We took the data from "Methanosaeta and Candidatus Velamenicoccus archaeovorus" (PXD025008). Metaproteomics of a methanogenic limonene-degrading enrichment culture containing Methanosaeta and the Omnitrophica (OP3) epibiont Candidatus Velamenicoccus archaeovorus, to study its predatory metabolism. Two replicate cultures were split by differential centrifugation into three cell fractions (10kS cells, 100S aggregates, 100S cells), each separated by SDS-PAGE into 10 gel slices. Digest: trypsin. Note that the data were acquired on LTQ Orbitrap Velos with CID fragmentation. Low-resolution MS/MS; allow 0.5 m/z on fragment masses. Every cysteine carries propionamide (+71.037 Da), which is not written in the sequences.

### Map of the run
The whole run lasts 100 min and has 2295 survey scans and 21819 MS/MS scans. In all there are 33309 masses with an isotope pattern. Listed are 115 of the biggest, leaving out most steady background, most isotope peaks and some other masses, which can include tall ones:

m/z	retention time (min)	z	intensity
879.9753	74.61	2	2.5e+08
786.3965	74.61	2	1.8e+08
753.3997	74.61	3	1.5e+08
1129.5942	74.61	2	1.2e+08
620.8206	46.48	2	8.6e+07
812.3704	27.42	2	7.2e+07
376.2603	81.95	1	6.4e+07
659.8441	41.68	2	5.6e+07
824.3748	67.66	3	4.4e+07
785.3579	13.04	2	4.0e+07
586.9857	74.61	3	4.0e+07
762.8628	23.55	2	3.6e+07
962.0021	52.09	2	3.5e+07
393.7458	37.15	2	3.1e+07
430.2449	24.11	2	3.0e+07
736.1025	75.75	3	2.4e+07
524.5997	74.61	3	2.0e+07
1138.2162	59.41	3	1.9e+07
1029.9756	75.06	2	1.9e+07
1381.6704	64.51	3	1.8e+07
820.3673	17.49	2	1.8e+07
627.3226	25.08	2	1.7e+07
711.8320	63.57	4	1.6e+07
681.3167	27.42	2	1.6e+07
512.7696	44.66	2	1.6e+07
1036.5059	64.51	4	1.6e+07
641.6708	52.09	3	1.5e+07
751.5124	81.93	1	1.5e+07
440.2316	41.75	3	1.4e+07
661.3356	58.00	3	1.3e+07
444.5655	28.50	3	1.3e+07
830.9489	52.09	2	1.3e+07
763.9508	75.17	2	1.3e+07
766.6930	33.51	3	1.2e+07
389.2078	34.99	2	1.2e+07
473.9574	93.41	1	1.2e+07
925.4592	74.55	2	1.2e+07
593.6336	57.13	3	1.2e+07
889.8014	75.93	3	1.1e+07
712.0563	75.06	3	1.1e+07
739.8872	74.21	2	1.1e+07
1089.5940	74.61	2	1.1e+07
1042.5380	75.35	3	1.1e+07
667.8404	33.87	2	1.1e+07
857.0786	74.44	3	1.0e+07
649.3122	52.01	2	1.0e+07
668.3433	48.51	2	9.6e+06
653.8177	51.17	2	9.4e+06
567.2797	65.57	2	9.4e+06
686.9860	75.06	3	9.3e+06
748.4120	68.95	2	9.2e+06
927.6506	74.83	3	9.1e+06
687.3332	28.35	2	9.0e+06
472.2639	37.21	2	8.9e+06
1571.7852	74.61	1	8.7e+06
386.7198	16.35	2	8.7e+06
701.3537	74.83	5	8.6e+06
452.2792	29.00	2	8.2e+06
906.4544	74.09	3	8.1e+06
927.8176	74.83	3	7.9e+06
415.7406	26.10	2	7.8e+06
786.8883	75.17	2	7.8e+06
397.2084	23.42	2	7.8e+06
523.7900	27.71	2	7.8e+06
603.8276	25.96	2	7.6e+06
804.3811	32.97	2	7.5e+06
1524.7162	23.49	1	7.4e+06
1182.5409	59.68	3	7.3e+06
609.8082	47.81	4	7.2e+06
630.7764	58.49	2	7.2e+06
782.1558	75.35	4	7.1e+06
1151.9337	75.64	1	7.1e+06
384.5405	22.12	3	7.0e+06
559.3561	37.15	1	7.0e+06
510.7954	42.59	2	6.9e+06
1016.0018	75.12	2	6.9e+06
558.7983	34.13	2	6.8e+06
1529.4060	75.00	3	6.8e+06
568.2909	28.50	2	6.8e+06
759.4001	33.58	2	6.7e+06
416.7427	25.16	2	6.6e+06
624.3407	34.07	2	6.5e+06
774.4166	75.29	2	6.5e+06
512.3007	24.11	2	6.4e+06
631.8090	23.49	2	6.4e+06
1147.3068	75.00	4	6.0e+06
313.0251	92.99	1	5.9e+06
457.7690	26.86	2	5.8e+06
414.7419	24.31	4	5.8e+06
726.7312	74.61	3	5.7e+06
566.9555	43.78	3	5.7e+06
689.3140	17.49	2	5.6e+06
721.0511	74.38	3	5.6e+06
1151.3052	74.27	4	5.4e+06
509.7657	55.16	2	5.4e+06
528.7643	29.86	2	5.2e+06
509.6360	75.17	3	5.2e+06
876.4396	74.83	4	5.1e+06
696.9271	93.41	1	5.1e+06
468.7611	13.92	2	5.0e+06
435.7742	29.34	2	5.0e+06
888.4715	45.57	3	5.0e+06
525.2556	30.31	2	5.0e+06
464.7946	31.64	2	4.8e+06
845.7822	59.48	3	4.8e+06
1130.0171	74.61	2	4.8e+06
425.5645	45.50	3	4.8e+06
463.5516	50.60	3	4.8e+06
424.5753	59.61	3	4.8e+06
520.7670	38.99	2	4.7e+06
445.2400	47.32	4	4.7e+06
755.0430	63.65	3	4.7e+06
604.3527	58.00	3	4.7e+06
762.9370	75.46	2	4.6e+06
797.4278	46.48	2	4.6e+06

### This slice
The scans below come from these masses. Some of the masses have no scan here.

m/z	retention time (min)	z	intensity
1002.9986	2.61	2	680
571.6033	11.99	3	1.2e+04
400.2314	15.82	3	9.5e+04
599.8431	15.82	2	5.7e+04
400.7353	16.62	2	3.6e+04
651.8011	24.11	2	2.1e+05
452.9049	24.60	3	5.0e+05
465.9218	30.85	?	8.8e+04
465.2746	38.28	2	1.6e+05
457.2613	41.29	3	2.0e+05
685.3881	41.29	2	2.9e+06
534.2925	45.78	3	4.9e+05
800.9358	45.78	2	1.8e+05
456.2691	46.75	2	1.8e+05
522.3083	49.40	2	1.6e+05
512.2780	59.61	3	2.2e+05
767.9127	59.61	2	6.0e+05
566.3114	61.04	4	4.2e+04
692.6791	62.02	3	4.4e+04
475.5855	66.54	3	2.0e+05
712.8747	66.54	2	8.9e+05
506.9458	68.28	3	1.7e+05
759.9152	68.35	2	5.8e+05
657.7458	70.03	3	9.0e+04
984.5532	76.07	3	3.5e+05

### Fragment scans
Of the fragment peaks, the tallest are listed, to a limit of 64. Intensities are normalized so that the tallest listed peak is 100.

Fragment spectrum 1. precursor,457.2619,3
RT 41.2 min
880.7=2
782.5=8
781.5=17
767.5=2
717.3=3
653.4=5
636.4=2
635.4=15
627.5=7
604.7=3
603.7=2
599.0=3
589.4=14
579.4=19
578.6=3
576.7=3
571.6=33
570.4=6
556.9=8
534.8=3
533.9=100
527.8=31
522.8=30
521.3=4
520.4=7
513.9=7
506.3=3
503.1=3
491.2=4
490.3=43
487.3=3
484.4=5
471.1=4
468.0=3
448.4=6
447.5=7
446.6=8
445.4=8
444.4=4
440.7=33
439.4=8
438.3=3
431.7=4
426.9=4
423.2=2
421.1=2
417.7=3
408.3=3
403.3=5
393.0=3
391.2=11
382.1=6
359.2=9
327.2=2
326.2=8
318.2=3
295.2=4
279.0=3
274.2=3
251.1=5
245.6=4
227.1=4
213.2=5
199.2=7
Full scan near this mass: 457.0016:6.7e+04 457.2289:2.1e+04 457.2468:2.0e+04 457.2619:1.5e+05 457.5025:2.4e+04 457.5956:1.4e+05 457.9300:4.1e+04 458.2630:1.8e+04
Peak assignments: 213.2 -> b2 | 274.2 -> y2 | 326.2 -> b3 | 359.2 -> y6++ | 391.2 -> b7++ | 403.3 -> y3 | 423.2 -> b4 | 440.7 -> b8++ | 490.3 -> y4 | 491.2 -> y4 isotope | 522.8 -> y9++ | 579.4 -> y10++ | 589.4 -> y5 | 635.4 -> b6-H2O | 636.4 -> b6-H2O isotope | 653.4 -> b6 | 717.3 -> y6 | 781.5 -> b7 | 782.5 -> b7 isotope | 880.7 -> b8
Matches:
* VLIPTEQVSEVR: 99%

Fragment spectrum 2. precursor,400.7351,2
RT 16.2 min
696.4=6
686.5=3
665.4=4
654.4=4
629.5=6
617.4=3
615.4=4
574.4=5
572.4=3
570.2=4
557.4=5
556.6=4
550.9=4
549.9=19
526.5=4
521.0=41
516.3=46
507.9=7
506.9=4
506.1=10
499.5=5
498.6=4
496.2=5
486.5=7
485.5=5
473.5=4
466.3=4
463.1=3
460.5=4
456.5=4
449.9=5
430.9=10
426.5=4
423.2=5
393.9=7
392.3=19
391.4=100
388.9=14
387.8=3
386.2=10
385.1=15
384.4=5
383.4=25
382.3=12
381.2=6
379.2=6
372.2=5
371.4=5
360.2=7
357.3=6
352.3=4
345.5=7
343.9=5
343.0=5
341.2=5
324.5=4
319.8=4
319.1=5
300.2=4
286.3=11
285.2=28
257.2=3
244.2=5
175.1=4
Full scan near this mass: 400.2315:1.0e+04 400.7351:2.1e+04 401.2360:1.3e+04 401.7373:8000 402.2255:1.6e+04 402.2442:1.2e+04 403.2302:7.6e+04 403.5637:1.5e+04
Peak assignments: 285.2 -> b3 | 385.1 -> y3-H2O | 391.4 -> parent-H2O++ | 516.3 -> y4 | 526.5 -> b5 | 629.5 -> y5 | 654.4 -> b6 | 686.5 -> y6
Matches:
* NGLLQQK: 75%
* anything else: 25%

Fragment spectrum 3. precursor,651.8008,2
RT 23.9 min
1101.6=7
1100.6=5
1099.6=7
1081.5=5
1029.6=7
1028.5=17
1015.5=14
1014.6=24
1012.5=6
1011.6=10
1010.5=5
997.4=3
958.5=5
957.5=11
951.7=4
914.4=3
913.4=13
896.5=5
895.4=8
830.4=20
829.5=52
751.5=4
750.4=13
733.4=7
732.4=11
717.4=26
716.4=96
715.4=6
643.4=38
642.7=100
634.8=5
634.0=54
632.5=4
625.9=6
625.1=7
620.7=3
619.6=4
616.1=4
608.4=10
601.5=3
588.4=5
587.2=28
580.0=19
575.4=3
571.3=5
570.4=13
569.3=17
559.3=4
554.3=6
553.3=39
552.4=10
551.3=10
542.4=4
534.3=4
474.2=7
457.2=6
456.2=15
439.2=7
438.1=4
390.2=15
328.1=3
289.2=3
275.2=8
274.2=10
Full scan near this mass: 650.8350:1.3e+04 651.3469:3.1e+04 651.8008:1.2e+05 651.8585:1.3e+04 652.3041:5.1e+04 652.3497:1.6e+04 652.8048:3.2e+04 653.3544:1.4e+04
Peak assignments: 275.2 -> y3 | 289.2 -> b4 | 328.1 -> b5-H2O | 390.2 -> y4 | 456.2 -> b6-H2O | 474.2 -> b6 | 551.3 -> y10++ | 553.3 -> y5 | 554.3 -> y5 isotope | 559.3 -> a7 | 569.3 -> b7-H2O | 580.0 -> y11++ | 587.2 -> b7 | 588.4 -> b7 isotope | 608.4 -> y12++ | 642.7 -> parent-H2O++ | 716.4 -> y6 | 717.4 -> y6 isotope | 732.4 -> b8-H2O | 750.4 -> b8 | 751.5 -> b8 isotope | 829.5 -> y7 | 830.4 -> y7 isotope | 895.4 -> b9-H2O | 913.4 -> b9 | 914.4 -> b9 isotope | 957.5 -> y8 | 958.5 -> y8 isotope | 997.4 -> y9-NH3 | 1010.5 -> b10-H2O | 1014.6 -> y9 | 1015.5 -> y9 isotope | 1028.5 -> b10 | 1029.6 -> b10 isotope | 1081.5 -> b11-H2O | 1099.6 -> b11 | 1100.6 -> b11 isotope | 1101.6 -> y10
Matches:
* SGGSGQIYYDAGK: 99%

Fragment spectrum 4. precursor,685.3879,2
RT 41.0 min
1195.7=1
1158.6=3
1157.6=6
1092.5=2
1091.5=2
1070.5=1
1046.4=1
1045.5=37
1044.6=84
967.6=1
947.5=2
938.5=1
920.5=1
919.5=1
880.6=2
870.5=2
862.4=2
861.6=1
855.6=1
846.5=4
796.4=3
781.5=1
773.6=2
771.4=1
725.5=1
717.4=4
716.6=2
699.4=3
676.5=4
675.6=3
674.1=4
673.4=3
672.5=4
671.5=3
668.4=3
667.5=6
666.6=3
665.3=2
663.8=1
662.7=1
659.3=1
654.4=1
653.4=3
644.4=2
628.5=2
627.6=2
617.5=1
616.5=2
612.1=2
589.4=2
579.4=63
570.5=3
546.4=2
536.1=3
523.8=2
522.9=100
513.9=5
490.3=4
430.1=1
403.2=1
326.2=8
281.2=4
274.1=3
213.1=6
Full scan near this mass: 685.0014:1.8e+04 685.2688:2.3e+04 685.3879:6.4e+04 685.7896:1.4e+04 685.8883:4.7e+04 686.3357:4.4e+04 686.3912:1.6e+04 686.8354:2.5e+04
Same neutral mass as scan 1, at another charge and at about the same time. Shared peaks include scan 1's b7, b8, y2, y4, y5, y6, y9++ and y10++.
Peak assignments: 213.1 -> b2 | 274.1 -> y2 | 326.2 -> b3 | 490.3 -> y4 | 522.9 -> y9++ | 579.4 -> y10++ | 589.4 -> y5 | 653.4 -> b6 | 654.4 -> b6 isotope | 676.5 -> parent-H2O++ | 699.4 -> y6-H2O | 717.4 -> y6 | 781.5 -> b7 | 846.5 -> y7 | 862.4 -> b8-H2O | 880.6 -> b8 | 947.5 -> y8 | 967.6 -> b9 | 1044.6 -> y9 | 1045.5 -> y9 isotope | 1157.6 -> y10 | 1158.6 -> y10 isotope | 1195.7 -> b11
Matches:
* VLIPTEQVSEVR: 99%

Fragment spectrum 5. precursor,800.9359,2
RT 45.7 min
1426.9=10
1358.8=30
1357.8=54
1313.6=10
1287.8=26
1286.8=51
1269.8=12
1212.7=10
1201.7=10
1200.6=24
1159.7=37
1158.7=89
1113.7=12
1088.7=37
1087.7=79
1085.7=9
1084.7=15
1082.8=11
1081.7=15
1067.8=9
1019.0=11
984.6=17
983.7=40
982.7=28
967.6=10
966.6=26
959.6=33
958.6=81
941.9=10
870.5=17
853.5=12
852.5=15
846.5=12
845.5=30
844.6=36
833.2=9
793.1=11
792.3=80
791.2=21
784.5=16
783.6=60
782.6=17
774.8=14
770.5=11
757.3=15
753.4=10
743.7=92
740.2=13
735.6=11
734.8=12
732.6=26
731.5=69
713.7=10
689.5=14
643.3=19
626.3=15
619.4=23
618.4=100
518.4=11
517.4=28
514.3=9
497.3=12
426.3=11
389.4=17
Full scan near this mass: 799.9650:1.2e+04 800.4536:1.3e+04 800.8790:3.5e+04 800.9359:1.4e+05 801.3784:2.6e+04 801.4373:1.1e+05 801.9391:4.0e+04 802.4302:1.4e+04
Peak assignments: 389.4 -> y3 | 426.3 -> b4-NH3 | 497.3 -> b5-NH3 | 514.3 -> b5 | 517.4 -> y4 | 518.4 -> y4 isotope | 618.4 -> y5 | 619.4 -> y5 isotope | 626.3 -> b6-NH3 | 643.3 -> b6 | 731.5 -> y6 | 732.6 -> y6 isotope | 743.7 -> y13++ | 757.3 -> b7 | 792.3 -> parent-H2O++ | 844.6 -> y7 | 852.5 -> b8-H2O | 870.5 -> b8 | 958.6 -> y8 | 959.6 -> y8 isotope | 966.6 -> b9-NH3 | 967.6 -> b9-NH3 isotope | 983.7 -> b9 | 984.6 -> b9 isotope | 1084.7 -> b10 | 1085.7 -> b10 isotope | 1087.7 -> y9 | 1088.7 -> y9 isotope | 1158.7 -> y10 | 1159.7 -> y10 isotope | 1212.7 -> b11 | 1269.8 -> y11-NH3 | 1286.8 -> y11 | 1287.8 -> y11 isotope | 1313.6 -> b12 | 1357.8 -> y12 | 1358.8 -> y12 isotope | 1426.9 -> b13
Matches:
* DKAQAENLLTQTLR: 99%

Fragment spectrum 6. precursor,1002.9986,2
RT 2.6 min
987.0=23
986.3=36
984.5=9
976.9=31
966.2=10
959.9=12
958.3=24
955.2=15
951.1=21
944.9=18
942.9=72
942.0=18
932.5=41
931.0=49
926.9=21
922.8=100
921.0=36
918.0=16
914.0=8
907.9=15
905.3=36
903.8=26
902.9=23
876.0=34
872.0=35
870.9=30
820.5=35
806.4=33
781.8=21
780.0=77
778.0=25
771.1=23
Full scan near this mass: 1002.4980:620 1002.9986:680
Peak assignments: no ion series assigned
Matches: no peptide assigned

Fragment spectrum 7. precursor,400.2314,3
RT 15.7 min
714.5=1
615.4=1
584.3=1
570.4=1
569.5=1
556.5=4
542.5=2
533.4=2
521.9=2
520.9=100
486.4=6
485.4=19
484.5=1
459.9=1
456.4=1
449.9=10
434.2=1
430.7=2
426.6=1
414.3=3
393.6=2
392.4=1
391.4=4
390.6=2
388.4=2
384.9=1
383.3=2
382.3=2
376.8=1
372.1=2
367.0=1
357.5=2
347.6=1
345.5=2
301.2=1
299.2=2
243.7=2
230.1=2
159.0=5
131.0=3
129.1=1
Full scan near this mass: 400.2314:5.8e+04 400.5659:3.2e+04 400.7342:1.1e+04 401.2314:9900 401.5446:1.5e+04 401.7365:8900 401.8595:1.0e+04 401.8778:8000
Peak assignments: 131.0 -> a2 | 159.0 -> b2 | 230.1 -> b3 | 299.2 -> y6-H2O++ | 414.3 -> y8++ | 449.9 -> y9++ | 485.4 -> y10++ | 520.9 -> y11++ | 556.5 -> y12++ | 584.3 -> b7
Matches:
* SAAAAIVEPGKGK: 99%

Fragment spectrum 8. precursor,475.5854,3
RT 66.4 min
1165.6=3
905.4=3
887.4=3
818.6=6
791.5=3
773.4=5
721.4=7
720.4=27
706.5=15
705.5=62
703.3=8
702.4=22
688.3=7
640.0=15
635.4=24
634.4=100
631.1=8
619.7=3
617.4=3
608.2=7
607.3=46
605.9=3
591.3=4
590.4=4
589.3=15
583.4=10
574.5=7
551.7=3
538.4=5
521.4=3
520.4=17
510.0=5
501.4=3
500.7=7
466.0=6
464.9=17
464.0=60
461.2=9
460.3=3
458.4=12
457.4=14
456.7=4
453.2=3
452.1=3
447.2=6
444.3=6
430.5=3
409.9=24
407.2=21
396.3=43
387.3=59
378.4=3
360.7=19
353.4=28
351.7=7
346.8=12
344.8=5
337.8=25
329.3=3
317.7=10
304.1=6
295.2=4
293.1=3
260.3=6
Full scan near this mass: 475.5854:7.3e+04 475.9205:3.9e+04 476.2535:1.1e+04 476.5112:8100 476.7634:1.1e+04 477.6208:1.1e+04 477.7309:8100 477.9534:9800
Peak assignments: 260.3 -> y2 | 317.7 -> y5++ | 351.7 -> b6-H2O++ | 353.4 -> y6++ | 360.7 -> b6++ | 387.3 -> b7-H2O++ | 396.3 -> b7++ | 407.2 -> y3 | 409.9 -> y7++ | 444.3 -> b8-H2O++ | 461.2 -> b4-H2O | 510.0 -> b9++ | 520.4 -> y4 | 521.4 -> y4 isotope | 538.4 -> y9++ | 583.4 -> b10++ | 589.3 -> b5-H2O | 590.4 -> b5-H2O isotope | 607.3 -> b5 | 608.2 -> b5 isotope | 617.4 -> y5-NH3 | 634.4 -> y5 | 635.4 -> y5 isotope | 702.4 -> b6-H2O | 703.3 -> b6-H2O isotope | 705.5 -> y6 | 706.5 -> y6 isotope | 720.4 -> b6 | 721.4 -> b6 isotope | 773.4 -> b7-H2O | 791.5 -> b7 | 818.6 -> y7 | 887.4 -> b8-H2O | 905.4 -> b8 | 1165.6 -> b10
Matches:
* EGYEQIANIFIK: 99%

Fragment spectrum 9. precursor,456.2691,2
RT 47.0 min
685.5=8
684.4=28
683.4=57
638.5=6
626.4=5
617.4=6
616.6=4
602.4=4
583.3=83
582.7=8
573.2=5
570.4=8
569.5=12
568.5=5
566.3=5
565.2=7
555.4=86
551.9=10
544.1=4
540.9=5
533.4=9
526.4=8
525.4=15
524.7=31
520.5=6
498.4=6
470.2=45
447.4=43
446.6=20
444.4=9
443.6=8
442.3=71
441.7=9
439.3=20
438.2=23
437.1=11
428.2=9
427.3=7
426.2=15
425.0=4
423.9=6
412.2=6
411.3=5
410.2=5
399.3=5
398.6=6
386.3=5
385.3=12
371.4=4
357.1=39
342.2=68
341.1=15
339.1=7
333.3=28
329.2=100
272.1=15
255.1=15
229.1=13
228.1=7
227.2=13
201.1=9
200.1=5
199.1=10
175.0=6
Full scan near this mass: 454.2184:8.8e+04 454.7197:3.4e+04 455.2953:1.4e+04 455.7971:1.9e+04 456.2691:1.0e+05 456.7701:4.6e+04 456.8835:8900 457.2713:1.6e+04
Peak assignments: 175.0 -> y1 | 201.1 -> a2 | 229.1 -> b2 | 329.2 -> y3 or a3 | 339.1 -> b3-H2O | 342.2 -> y6++ | 357.1 -> b3 | 442.3 -> y4 | 447.4 -> parent-H2O++ | 470.2 -> b4 | 555.4 -> y5 | 565.2 -> b5-H2O | 583.3 -> b5 | 683.4 -> y6 | 684.4 -> y6 isotope
Matches:
* DLQLLPGR: 99%

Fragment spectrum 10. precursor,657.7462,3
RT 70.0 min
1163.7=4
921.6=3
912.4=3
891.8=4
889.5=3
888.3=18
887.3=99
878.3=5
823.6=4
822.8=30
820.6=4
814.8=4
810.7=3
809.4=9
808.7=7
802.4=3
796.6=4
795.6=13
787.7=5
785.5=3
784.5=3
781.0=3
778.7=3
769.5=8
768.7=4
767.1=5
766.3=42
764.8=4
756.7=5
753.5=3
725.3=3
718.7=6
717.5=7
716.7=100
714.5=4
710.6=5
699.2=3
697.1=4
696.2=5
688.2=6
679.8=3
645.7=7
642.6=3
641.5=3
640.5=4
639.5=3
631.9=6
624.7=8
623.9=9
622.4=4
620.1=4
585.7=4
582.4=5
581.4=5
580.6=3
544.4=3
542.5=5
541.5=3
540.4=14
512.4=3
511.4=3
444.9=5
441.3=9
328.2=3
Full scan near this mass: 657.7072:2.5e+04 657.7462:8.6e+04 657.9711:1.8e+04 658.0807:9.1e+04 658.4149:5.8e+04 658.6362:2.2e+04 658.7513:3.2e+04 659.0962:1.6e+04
Peak assignments: 328.2 -> b3 | 441.3 -> b4 | 540.4 -> b5 | 541.5 -> b5 isotope | 623.9 -> y11++ | 716.7 -> y13++ | 725.3 -> b7 | 766.3 -> y14++ | 795.6 -> y7 | 796.6 -> y7 isotope | 822.8 -> y15++ | 887.3 -> y16++
Matches:
* VVELVGQPLLKPLIDIPK: 99%

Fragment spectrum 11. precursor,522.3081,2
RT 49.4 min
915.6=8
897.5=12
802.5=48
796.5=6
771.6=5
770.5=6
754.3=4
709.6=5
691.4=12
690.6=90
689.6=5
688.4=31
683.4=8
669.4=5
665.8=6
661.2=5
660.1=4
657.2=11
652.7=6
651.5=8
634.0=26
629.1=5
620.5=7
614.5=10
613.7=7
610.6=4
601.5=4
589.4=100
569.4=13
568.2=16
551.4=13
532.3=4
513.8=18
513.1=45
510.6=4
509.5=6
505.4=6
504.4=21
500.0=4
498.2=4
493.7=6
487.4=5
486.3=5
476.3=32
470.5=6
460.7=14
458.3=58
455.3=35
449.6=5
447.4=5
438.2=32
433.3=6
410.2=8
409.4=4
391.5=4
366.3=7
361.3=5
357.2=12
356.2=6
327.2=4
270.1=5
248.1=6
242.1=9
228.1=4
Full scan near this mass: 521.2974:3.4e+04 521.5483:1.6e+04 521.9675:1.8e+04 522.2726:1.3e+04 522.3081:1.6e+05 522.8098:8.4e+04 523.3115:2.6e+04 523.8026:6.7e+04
Peak assignments: 228.1 -> b2 | 455.3 -> b4 | 458.3 -> y8++ | 476.3 -> y4 | 513.1 -> parent-H2O++ | 551.4 -> b5-NH3 | 568.2 -> b5 | 589.4 -> y5 | 669.4 -> a6 | 897.5 -> b8 | 915.6 -> y8
Matches:
* QVNLLEISK: 40%
* anything else: 60%

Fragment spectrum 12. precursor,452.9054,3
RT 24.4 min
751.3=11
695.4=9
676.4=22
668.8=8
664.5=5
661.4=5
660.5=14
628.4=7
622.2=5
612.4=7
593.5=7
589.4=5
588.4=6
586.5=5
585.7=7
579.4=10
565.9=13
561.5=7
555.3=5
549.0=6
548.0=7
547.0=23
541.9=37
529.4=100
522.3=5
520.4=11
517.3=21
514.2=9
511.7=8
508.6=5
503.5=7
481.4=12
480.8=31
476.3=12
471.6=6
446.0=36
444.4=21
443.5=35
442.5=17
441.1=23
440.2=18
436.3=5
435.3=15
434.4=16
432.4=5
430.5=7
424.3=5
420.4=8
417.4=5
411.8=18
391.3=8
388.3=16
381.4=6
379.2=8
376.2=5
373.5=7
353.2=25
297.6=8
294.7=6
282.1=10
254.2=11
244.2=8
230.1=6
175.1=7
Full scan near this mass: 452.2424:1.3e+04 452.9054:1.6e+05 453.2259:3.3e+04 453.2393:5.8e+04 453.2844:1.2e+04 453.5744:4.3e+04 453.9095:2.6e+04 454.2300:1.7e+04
Peak assignments: no ion series assigned
Matches: none found

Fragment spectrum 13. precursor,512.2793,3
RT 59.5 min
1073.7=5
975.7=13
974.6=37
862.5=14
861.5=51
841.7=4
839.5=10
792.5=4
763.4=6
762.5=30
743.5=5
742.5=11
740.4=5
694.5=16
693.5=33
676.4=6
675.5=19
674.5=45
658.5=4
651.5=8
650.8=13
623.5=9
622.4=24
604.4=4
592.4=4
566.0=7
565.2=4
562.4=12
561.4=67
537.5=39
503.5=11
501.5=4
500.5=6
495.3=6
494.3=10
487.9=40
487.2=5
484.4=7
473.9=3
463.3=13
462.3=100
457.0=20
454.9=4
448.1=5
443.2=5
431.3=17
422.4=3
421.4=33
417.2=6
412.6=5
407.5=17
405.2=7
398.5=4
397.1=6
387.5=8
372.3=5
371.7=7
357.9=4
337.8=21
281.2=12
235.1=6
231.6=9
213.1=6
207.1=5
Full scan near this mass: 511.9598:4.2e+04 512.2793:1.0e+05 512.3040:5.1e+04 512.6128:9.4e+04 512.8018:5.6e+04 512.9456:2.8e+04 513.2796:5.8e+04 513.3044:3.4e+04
Peak assignments: 207.1 -> a2 | 231.6 -> y4++ | 235.1 -> b2 | 281.2 -> y5++ | 337.8 -> y6++ | 387.5 -> y7++ | 405.2 -> b4 | 431.3 -> b8++ | 462.3 -> y4 | 463.3 -> y4 isotope | 487.9 -> b9++ | 537.5 -> b10++ | 561.4 -> y5 | 562.4 -> y5 isotope | 566.0 -> y10++ | 622.4 -> y11++ | 650.8 -> y12++ | 674.5 -> y6 | 675.5 -> y6 isotope | 762.5 -> b7 | 763.4 -> b7 isotope | 861.5 -> b8 | 862.5 -> b8 isotope | 974.6 -> b9 | 975.7 -> b9 isotope | 1073.7 -> b10
Matches:
* AYGLIDEVIVPAM(ox)K: 99%

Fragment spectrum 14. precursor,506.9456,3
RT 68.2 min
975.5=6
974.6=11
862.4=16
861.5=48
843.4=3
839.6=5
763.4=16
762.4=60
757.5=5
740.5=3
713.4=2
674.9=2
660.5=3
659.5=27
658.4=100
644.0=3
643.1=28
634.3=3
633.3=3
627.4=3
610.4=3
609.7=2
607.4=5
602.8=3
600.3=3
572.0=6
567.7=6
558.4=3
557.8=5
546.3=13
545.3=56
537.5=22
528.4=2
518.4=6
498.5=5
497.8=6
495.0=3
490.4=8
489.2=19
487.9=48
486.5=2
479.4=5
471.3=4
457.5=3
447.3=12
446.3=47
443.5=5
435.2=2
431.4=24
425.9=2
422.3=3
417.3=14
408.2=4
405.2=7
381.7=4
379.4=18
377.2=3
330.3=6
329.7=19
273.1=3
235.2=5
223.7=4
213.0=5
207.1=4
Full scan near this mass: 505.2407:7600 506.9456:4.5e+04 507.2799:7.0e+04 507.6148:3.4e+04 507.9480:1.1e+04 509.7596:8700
Compared with scan 13, the neutral mass is about 16.00 Da lighter. Shared peaks include scan 13's b2, b4, b7, b8, b8++, b9, b9++ and b10++. Shifted by that mass, divided by the ion's charge: that scan's y4 to 446.3, y5 to 545.3, y6 to 658.4, y6++ to 329.7, y7++ to 379.4.
Peak assignments: 235.2 -> b2 | 329.7 -> y6++ | 379.4 -> y7++ | 381.7 -> b7++ | 405.2 -> b4 | 431.4 -> b8++ | 446.3 -> y4 | 447.3 -> y4 isotope | 487.9 -> b9++ | 518.4 -> b5 | 537.5 -> b10++ | 545.3 -> y5 | 546.3 -> y5 isotope | 633.3 -> b6 | 643.1 -> y12++ | 658.4 -> y6 | 659.5 -> y6 isotope | 757.5 -> y7 | 762.4 -> b7 | 763.4 -> b7 isotope | 843.4 -> b8-H2O | 861.5 -> b8 | 862.4 -> b8 isotope | 974.6 -> b9 | 975.5 -> b9 isotope
Matches:
* AYGLIDEVIVPAMK: 99%

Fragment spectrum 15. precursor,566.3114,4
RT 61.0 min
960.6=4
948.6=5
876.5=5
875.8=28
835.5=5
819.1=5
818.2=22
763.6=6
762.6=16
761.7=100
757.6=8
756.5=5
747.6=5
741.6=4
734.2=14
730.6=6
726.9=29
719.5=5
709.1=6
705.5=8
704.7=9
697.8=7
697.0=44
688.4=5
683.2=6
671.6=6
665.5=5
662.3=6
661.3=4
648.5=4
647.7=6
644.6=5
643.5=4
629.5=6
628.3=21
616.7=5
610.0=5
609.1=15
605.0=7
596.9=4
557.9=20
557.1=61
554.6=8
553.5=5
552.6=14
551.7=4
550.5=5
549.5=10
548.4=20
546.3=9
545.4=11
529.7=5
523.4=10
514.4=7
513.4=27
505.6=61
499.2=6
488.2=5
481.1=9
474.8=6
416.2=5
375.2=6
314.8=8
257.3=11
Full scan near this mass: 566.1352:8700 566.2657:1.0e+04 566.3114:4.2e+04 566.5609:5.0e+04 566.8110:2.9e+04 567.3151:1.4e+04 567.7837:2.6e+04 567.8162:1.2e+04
Peak assignments: 257.3 -> y5++ | 416.2 -> y4 | 513.4 -> y5 | 514.4 -> y5 isotope | 628.3 -> y6 | 629.5 -> y6 isotope | 697.0 -> b21+++ | 704.7 -> b14++ | 761.7 -> b15++ | 818.2 -> b16++ | 875.8 -> b17++
Matches:
* DKETFAIAPHIAGGIIDPAGLR: 90%

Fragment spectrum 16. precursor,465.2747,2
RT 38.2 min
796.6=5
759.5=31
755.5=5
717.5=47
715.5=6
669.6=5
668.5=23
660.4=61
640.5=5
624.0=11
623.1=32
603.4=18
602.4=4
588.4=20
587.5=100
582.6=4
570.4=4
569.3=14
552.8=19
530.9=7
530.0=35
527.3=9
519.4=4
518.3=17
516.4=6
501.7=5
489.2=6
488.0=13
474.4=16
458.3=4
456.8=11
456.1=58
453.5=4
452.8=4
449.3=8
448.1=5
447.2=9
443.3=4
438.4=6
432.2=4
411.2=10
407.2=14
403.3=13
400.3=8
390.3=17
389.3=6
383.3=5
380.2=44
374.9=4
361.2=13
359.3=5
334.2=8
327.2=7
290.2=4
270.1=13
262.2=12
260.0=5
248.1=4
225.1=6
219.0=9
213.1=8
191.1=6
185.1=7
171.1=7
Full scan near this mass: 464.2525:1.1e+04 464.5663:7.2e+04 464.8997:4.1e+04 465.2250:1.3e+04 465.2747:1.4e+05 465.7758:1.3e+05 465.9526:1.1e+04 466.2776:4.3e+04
Peak assignments: 171.1 -> b2 | 262.2 -> y2 | 270.1 -> b3 | 327.2 -> b4 | 361.2 -> y3 | 380.2 -> y7++ | 456.1 -> parent-H2O++ | 474.4 -> y4 | 569.3 -> b6 | 570.4 -> b6 isotope | 603.4 -> y5 | 640.5 -> a7 | 660.4 -> y6 | 668.5 -> b7 | 669.6 -> b7 isotope | 755.5 -> b8 | 759.5 -> y7
Matches:
* GLVGEIVSR: 99%

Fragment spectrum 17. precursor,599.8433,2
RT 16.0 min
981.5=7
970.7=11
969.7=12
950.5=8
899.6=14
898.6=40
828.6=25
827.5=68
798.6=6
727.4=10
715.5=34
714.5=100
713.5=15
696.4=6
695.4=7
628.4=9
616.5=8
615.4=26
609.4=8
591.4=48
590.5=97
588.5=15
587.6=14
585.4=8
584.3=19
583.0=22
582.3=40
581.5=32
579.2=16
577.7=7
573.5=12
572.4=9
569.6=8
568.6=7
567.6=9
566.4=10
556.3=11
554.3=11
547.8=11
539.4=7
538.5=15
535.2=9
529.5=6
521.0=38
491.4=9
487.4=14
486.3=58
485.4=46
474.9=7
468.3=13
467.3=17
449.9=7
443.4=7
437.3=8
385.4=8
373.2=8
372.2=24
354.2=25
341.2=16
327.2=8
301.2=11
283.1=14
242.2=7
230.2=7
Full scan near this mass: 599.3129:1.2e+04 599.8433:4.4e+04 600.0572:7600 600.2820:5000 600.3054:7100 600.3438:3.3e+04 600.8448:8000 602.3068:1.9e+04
The same neutral mass as scan 7, in a different charge state and at about the same time. Recurring here: scan 7's b3, b7, y9++ and y11++.
Peak assignments: 230.2 -> b3 | 283.1 -> b4-H2O | 301.2 -> b4 | 354.2 -> b5-H2O | 372.2 -> b5 | 373.2 -> b5 isotope | 449.9 -> y9++ | 467.3 -> b6-H2O | 485.4 -> b6 or y10++ | 486.3 -> y5 | 487.4 -> y5 isotope | 521.0 -> y11++ | 566.4 -> b7-H2O | 584.3 -> b7 | 585.4 -> b7 isotope | 590.5 -> parent-H2O++ | 615.4 -> y6 | 616.5 -> y6 isotope | 695.4 -> b8-H2O | 713.5 -> b8 | 714.5 -> y7 | 715.5 -> y7 isotope | 827.5 -> y8 | 828.6 -> y8 isotope | 898.6 -> y9 | 899.6 -> y9 isotope | 969.7 -> y10
Matches:
* SAAAAIVEPGKGK: 99%

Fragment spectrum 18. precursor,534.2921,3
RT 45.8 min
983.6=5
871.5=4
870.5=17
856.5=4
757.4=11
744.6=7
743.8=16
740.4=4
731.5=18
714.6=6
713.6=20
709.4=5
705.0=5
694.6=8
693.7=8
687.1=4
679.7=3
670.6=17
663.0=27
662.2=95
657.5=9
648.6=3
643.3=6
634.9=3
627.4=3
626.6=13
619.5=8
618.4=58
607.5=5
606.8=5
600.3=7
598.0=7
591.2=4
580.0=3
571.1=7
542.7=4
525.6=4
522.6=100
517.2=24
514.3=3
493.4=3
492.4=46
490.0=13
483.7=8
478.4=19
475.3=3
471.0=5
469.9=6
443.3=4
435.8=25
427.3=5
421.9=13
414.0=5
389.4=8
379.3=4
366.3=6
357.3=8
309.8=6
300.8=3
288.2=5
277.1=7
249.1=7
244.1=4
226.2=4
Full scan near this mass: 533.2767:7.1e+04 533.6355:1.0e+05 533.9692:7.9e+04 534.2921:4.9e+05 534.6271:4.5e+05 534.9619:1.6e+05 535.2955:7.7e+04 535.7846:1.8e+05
Same neutral mass as scan 5, at another charge and at about the same time. Recurring here: that scan's b6, b7, b8, b9, y3, y5, y6 and y13++.
Peak assignments: 226.2 -> b2-H2O | 244.1 -> b2 | 288.2 -> y2 | 379.3 -> b7++ | 389.4 -> y3 | 435.8 -> b8++ | 443.3 -> b4 | 492.4 -> b9++ | 514.3 -> b5 | 580.0 -> y10++ | 606.8 -> b11++ | 618.4 -> y5 | 619.5 -> y5 isotope | 643.3 -> b6 | 657.5 -> b12++ | 670.6 -> y12-H2O++ | 731.5 -> y6 | 743.8 -> y13++ | 757.4 -> b7 | 870.5 -> b8 | 871.5 -> b8 isotope | 983.6 -> b9
Matches:
* DKAQAENLLTQTLR: 99%

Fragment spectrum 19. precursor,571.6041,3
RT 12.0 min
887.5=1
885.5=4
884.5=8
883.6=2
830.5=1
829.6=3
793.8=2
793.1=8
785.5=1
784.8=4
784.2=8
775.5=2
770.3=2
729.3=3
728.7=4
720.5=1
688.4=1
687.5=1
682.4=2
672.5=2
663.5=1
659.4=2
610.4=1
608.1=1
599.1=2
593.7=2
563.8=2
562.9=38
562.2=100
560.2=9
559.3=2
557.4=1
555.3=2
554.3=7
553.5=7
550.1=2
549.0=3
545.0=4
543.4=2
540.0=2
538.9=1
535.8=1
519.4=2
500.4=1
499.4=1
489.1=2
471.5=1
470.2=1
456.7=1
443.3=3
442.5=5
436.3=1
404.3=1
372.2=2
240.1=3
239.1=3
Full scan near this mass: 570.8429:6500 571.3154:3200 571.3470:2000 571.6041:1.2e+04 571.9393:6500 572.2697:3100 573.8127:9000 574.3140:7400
Peak assignments: 239.1 -> b2-H2O | 240.1 -> b2-NH3 | 728.7 -> y12++ | 784.2 -> b13++ or y13-H2O++ | 793.1 -> y13++ | 829.6 -> b7 | 830.5 -> b7 isotope | 884.5 -> y7 | 885.5 -> y7 isotope
Matches:
* KQIEQSDSDYDKEK: 99%

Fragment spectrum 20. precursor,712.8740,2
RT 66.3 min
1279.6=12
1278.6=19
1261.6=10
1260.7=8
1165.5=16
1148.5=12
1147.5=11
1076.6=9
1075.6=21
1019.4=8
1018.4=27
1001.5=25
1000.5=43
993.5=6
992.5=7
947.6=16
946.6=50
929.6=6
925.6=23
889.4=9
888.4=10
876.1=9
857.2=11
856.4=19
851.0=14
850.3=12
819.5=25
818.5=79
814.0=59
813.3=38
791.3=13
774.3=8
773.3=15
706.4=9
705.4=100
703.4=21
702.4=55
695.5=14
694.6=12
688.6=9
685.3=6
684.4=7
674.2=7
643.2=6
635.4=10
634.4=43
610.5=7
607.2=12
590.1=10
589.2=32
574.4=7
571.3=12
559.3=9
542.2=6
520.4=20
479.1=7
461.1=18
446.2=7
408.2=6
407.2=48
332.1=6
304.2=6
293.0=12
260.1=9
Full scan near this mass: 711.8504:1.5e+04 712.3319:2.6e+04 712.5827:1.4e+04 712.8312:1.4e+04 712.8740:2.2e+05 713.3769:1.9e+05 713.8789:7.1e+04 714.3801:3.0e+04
Same neutral mass as scan 8, at another charge and at about the same time. The peaks in common include scan 8's b7, b10, y2, y3, y4, y5, y6 and y7.
Peak assignments: 260.1 -> y2 | 332.1 -> b3-H2O | 407.2 -> y3 | 408.2 -> y3 isotope | 461.1 -> b4-H2O | 479.1 -> b4 | 520.4 -> y4 | 589.2 -> b5-H2O | 607.2 -> b5 | 634.4 -> y5 | 635.4 -> y5 isotope | 702.4 -> b6-H2O | 703.4 -> b6-H2O isotope | 705.4 -> y6 | 706.4 -> y6 isotope | 773.3 -> b7-H2O | 791.3 -> b7 | 818.5 -> y7 | 819.5 -> y7 isotope | 888.4 -> b8-NH3 | 929.6 -> y8-NH3 | 946.6 -> y8 | 947.6 -> y8 isotope | 1000.5 -> b9-H2O | 1018.4 -> b9 | 1019.4 -> b9 isotope | 1075.6 -> y9 | 1076.6 -> y9 isotope | 1147.5 -> b10-H2O | 1148.5 -> b10-NH3 | 1165.5 -> b10 | 1260.7 -> b11-H2O | 1261.6 -> b11-NH3 | 1278.6 -> b11 | 1279.6 -> b11 isotope
Matches:
* EGYEQIANIFIK: 99%

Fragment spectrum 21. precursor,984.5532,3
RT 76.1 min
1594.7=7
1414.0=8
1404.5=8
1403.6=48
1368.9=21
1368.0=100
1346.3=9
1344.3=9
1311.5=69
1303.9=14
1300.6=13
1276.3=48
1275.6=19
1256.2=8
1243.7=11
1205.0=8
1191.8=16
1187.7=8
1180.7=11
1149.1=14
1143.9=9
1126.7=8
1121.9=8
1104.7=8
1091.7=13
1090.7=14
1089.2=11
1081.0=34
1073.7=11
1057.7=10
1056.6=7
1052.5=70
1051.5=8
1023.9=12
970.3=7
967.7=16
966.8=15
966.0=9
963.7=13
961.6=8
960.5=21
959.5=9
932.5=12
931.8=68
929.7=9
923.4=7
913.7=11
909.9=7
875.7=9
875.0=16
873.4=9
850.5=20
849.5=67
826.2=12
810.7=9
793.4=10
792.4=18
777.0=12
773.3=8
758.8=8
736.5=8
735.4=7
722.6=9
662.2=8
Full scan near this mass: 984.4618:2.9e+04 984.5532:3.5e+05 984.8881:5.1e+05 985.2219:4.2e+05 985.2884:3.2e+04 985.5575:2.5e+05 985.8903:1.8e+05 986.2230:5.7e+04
Peak assignments: 735.4 -> y7 | 792.4 -> y8 | 793.4 -> y8 isotope | 849.5 -> y9 | 850.5 -> y9 isotope | 875.0 -> b16++ | 931.8 -> b17++ | 959.5 -> y10-H2O | 960.5 -> y10-NH3 | 961.6 -> y10-NH3 isotope | 967.7 -> b9 | 1052.5 -> b19++ | 1073.7 -> y11-NH3 | 1081.0 -> b20++ | 1090.7 -> y11 | 1256.2 -> y24++ | 1311.5 -> b25++ | 1368.0 -> b26++ | 1403.6 -> b27++
Matches:
* EIVVPTEQAAKDILIQLLQGGDFAALAK: 90%

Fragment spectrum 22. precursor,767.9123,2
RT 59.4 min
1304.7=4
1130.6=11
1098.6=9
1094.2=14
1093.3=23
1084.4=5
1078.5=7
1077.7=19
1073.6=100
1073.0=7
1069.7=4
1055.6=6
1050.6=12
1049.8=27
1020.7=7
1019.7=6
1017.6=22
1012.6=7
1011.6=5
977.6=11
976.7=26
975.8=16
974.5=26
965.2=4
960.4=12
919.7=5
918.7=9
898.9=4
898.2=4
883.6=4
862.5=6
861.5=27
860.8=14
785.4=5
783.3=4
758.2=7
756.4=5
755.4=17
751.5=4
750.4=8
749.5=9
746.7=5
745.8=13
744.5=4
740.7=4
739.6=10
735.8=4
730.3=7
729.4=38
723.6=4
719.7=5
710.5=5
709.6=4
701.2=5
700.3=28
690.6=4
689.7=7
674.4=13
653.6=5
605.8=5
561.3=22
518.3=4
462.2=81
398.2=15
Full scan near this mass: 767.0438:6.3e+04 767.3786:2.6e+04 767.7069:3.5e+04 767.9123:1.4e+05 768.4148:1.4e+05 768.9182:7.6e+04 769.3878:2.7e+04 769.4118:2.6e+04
The same neutral mass as scan 13, in a different charge state and at about the same time. The peaks in common include that scan's b8, b9, b10, y4, y5 and y6.
Peak assignments: 462.2 -> y4 | 518.3 -> b5 | 561.3 -> y5 | 674.4 -> y6 | 744.5 -> b7-H2O | 861.5 -> b8 | 862.5 -> b8 isotope | 974.5 -> b9 | 1017.6 -> y9 | 1055.6 -> b10-H2O | 1073.6 -> b10 | 1130.6 -> y10
Matches:
* AYGLIDEVIVPAM(ox)K: 90%

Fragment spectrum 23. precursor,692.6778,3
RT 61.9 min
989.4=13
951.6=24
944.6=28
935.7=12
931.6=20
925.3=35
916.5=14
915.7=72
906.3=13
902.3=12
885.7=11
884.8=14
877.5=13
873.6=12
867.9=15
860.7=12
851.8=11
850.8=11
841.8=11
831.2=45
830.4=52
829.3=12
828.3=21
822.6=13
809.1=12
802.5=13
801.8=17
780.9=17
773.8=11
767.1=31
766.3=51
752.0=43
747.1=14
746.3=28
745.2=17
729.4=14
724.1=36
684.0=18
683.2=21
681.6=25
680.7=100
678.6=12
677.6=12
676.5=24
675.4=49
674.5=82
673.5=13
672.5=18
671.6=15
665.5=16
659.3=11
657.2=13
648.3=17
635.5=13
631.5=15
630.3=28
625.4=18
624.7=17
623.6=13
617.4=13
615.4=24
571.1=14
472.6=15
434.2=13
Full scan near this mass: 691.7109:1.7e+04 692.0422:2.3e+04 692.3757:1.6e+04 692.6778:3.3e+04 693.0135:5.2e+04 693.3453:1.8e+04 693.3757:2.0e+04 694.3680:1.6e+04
Peak assignments: 624.7 -> y13++ | 630.3 -> b6 | 674.5 -> y14++ | 724.1 -> y15++ | 729.4 -> b7 | 746.3 -> y7 | 747.1 -> y7 isotope | 809.1 -> b17++ | 828.3 -> b8 | 829.3 -> b8 isotope | 877.5 -> y8 | 915.7 -> b9 | 916.5 -> b9 isotope | 944.6 -> y19++ | 951.6 -> b20++
Matches:
* GMNIDVVVSGGGIMGQTDAVR: 75%
* anything else: 25%

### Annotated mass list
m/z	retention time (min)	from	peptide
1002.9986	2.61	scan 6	unassigned
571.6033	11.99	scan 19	KQIEQSDSDYDKEK
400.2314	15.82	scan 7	SAAAAIVEPGKGK
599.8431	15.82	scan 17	SAAAAIVEPGKGK
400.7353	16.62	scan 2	NGLLQQK (uncertain)
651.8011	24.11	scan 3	SGGSGQIYYDAGK
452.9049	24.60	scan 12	unassigned
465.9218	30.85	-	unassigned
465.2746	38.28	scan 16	GLVGEIVSR
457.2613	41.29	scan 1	VLIPTEQVSEVR
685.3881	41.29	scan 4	VLIPTEQVSEVR
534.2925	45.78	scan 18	DKAQAENLLTQTLR
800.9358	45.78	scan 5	DKAQAENLLTQTLR
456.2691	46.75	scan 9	DLQLLPGR
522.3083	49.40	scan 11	QVNLLEISK (only a guess)
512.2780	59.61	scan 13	AYGLIDEVIVPAM(ox)K
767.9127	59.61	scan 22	AYGLIDEVIVPAM(ox)K
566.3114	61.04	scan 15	DKETFAIAPHIAGGIIDPAGLR
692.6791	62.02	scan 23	GMNIDVVVSGGGIMGQTDAVR (uncertain)
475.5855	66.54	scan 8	EGYEQIANIFIK
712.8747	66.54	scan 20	EGYEQIANIFIK
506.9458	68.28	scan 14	AYGLIDEVIVPAMK
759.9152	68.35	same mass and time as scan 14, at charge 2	AYGLIDEVIVPAMK
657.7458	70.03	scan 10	VVELVGQPLLKPLIDIPK
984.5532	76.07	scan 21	EIVVPTEQAAKDILIQLLQGGDFAALAK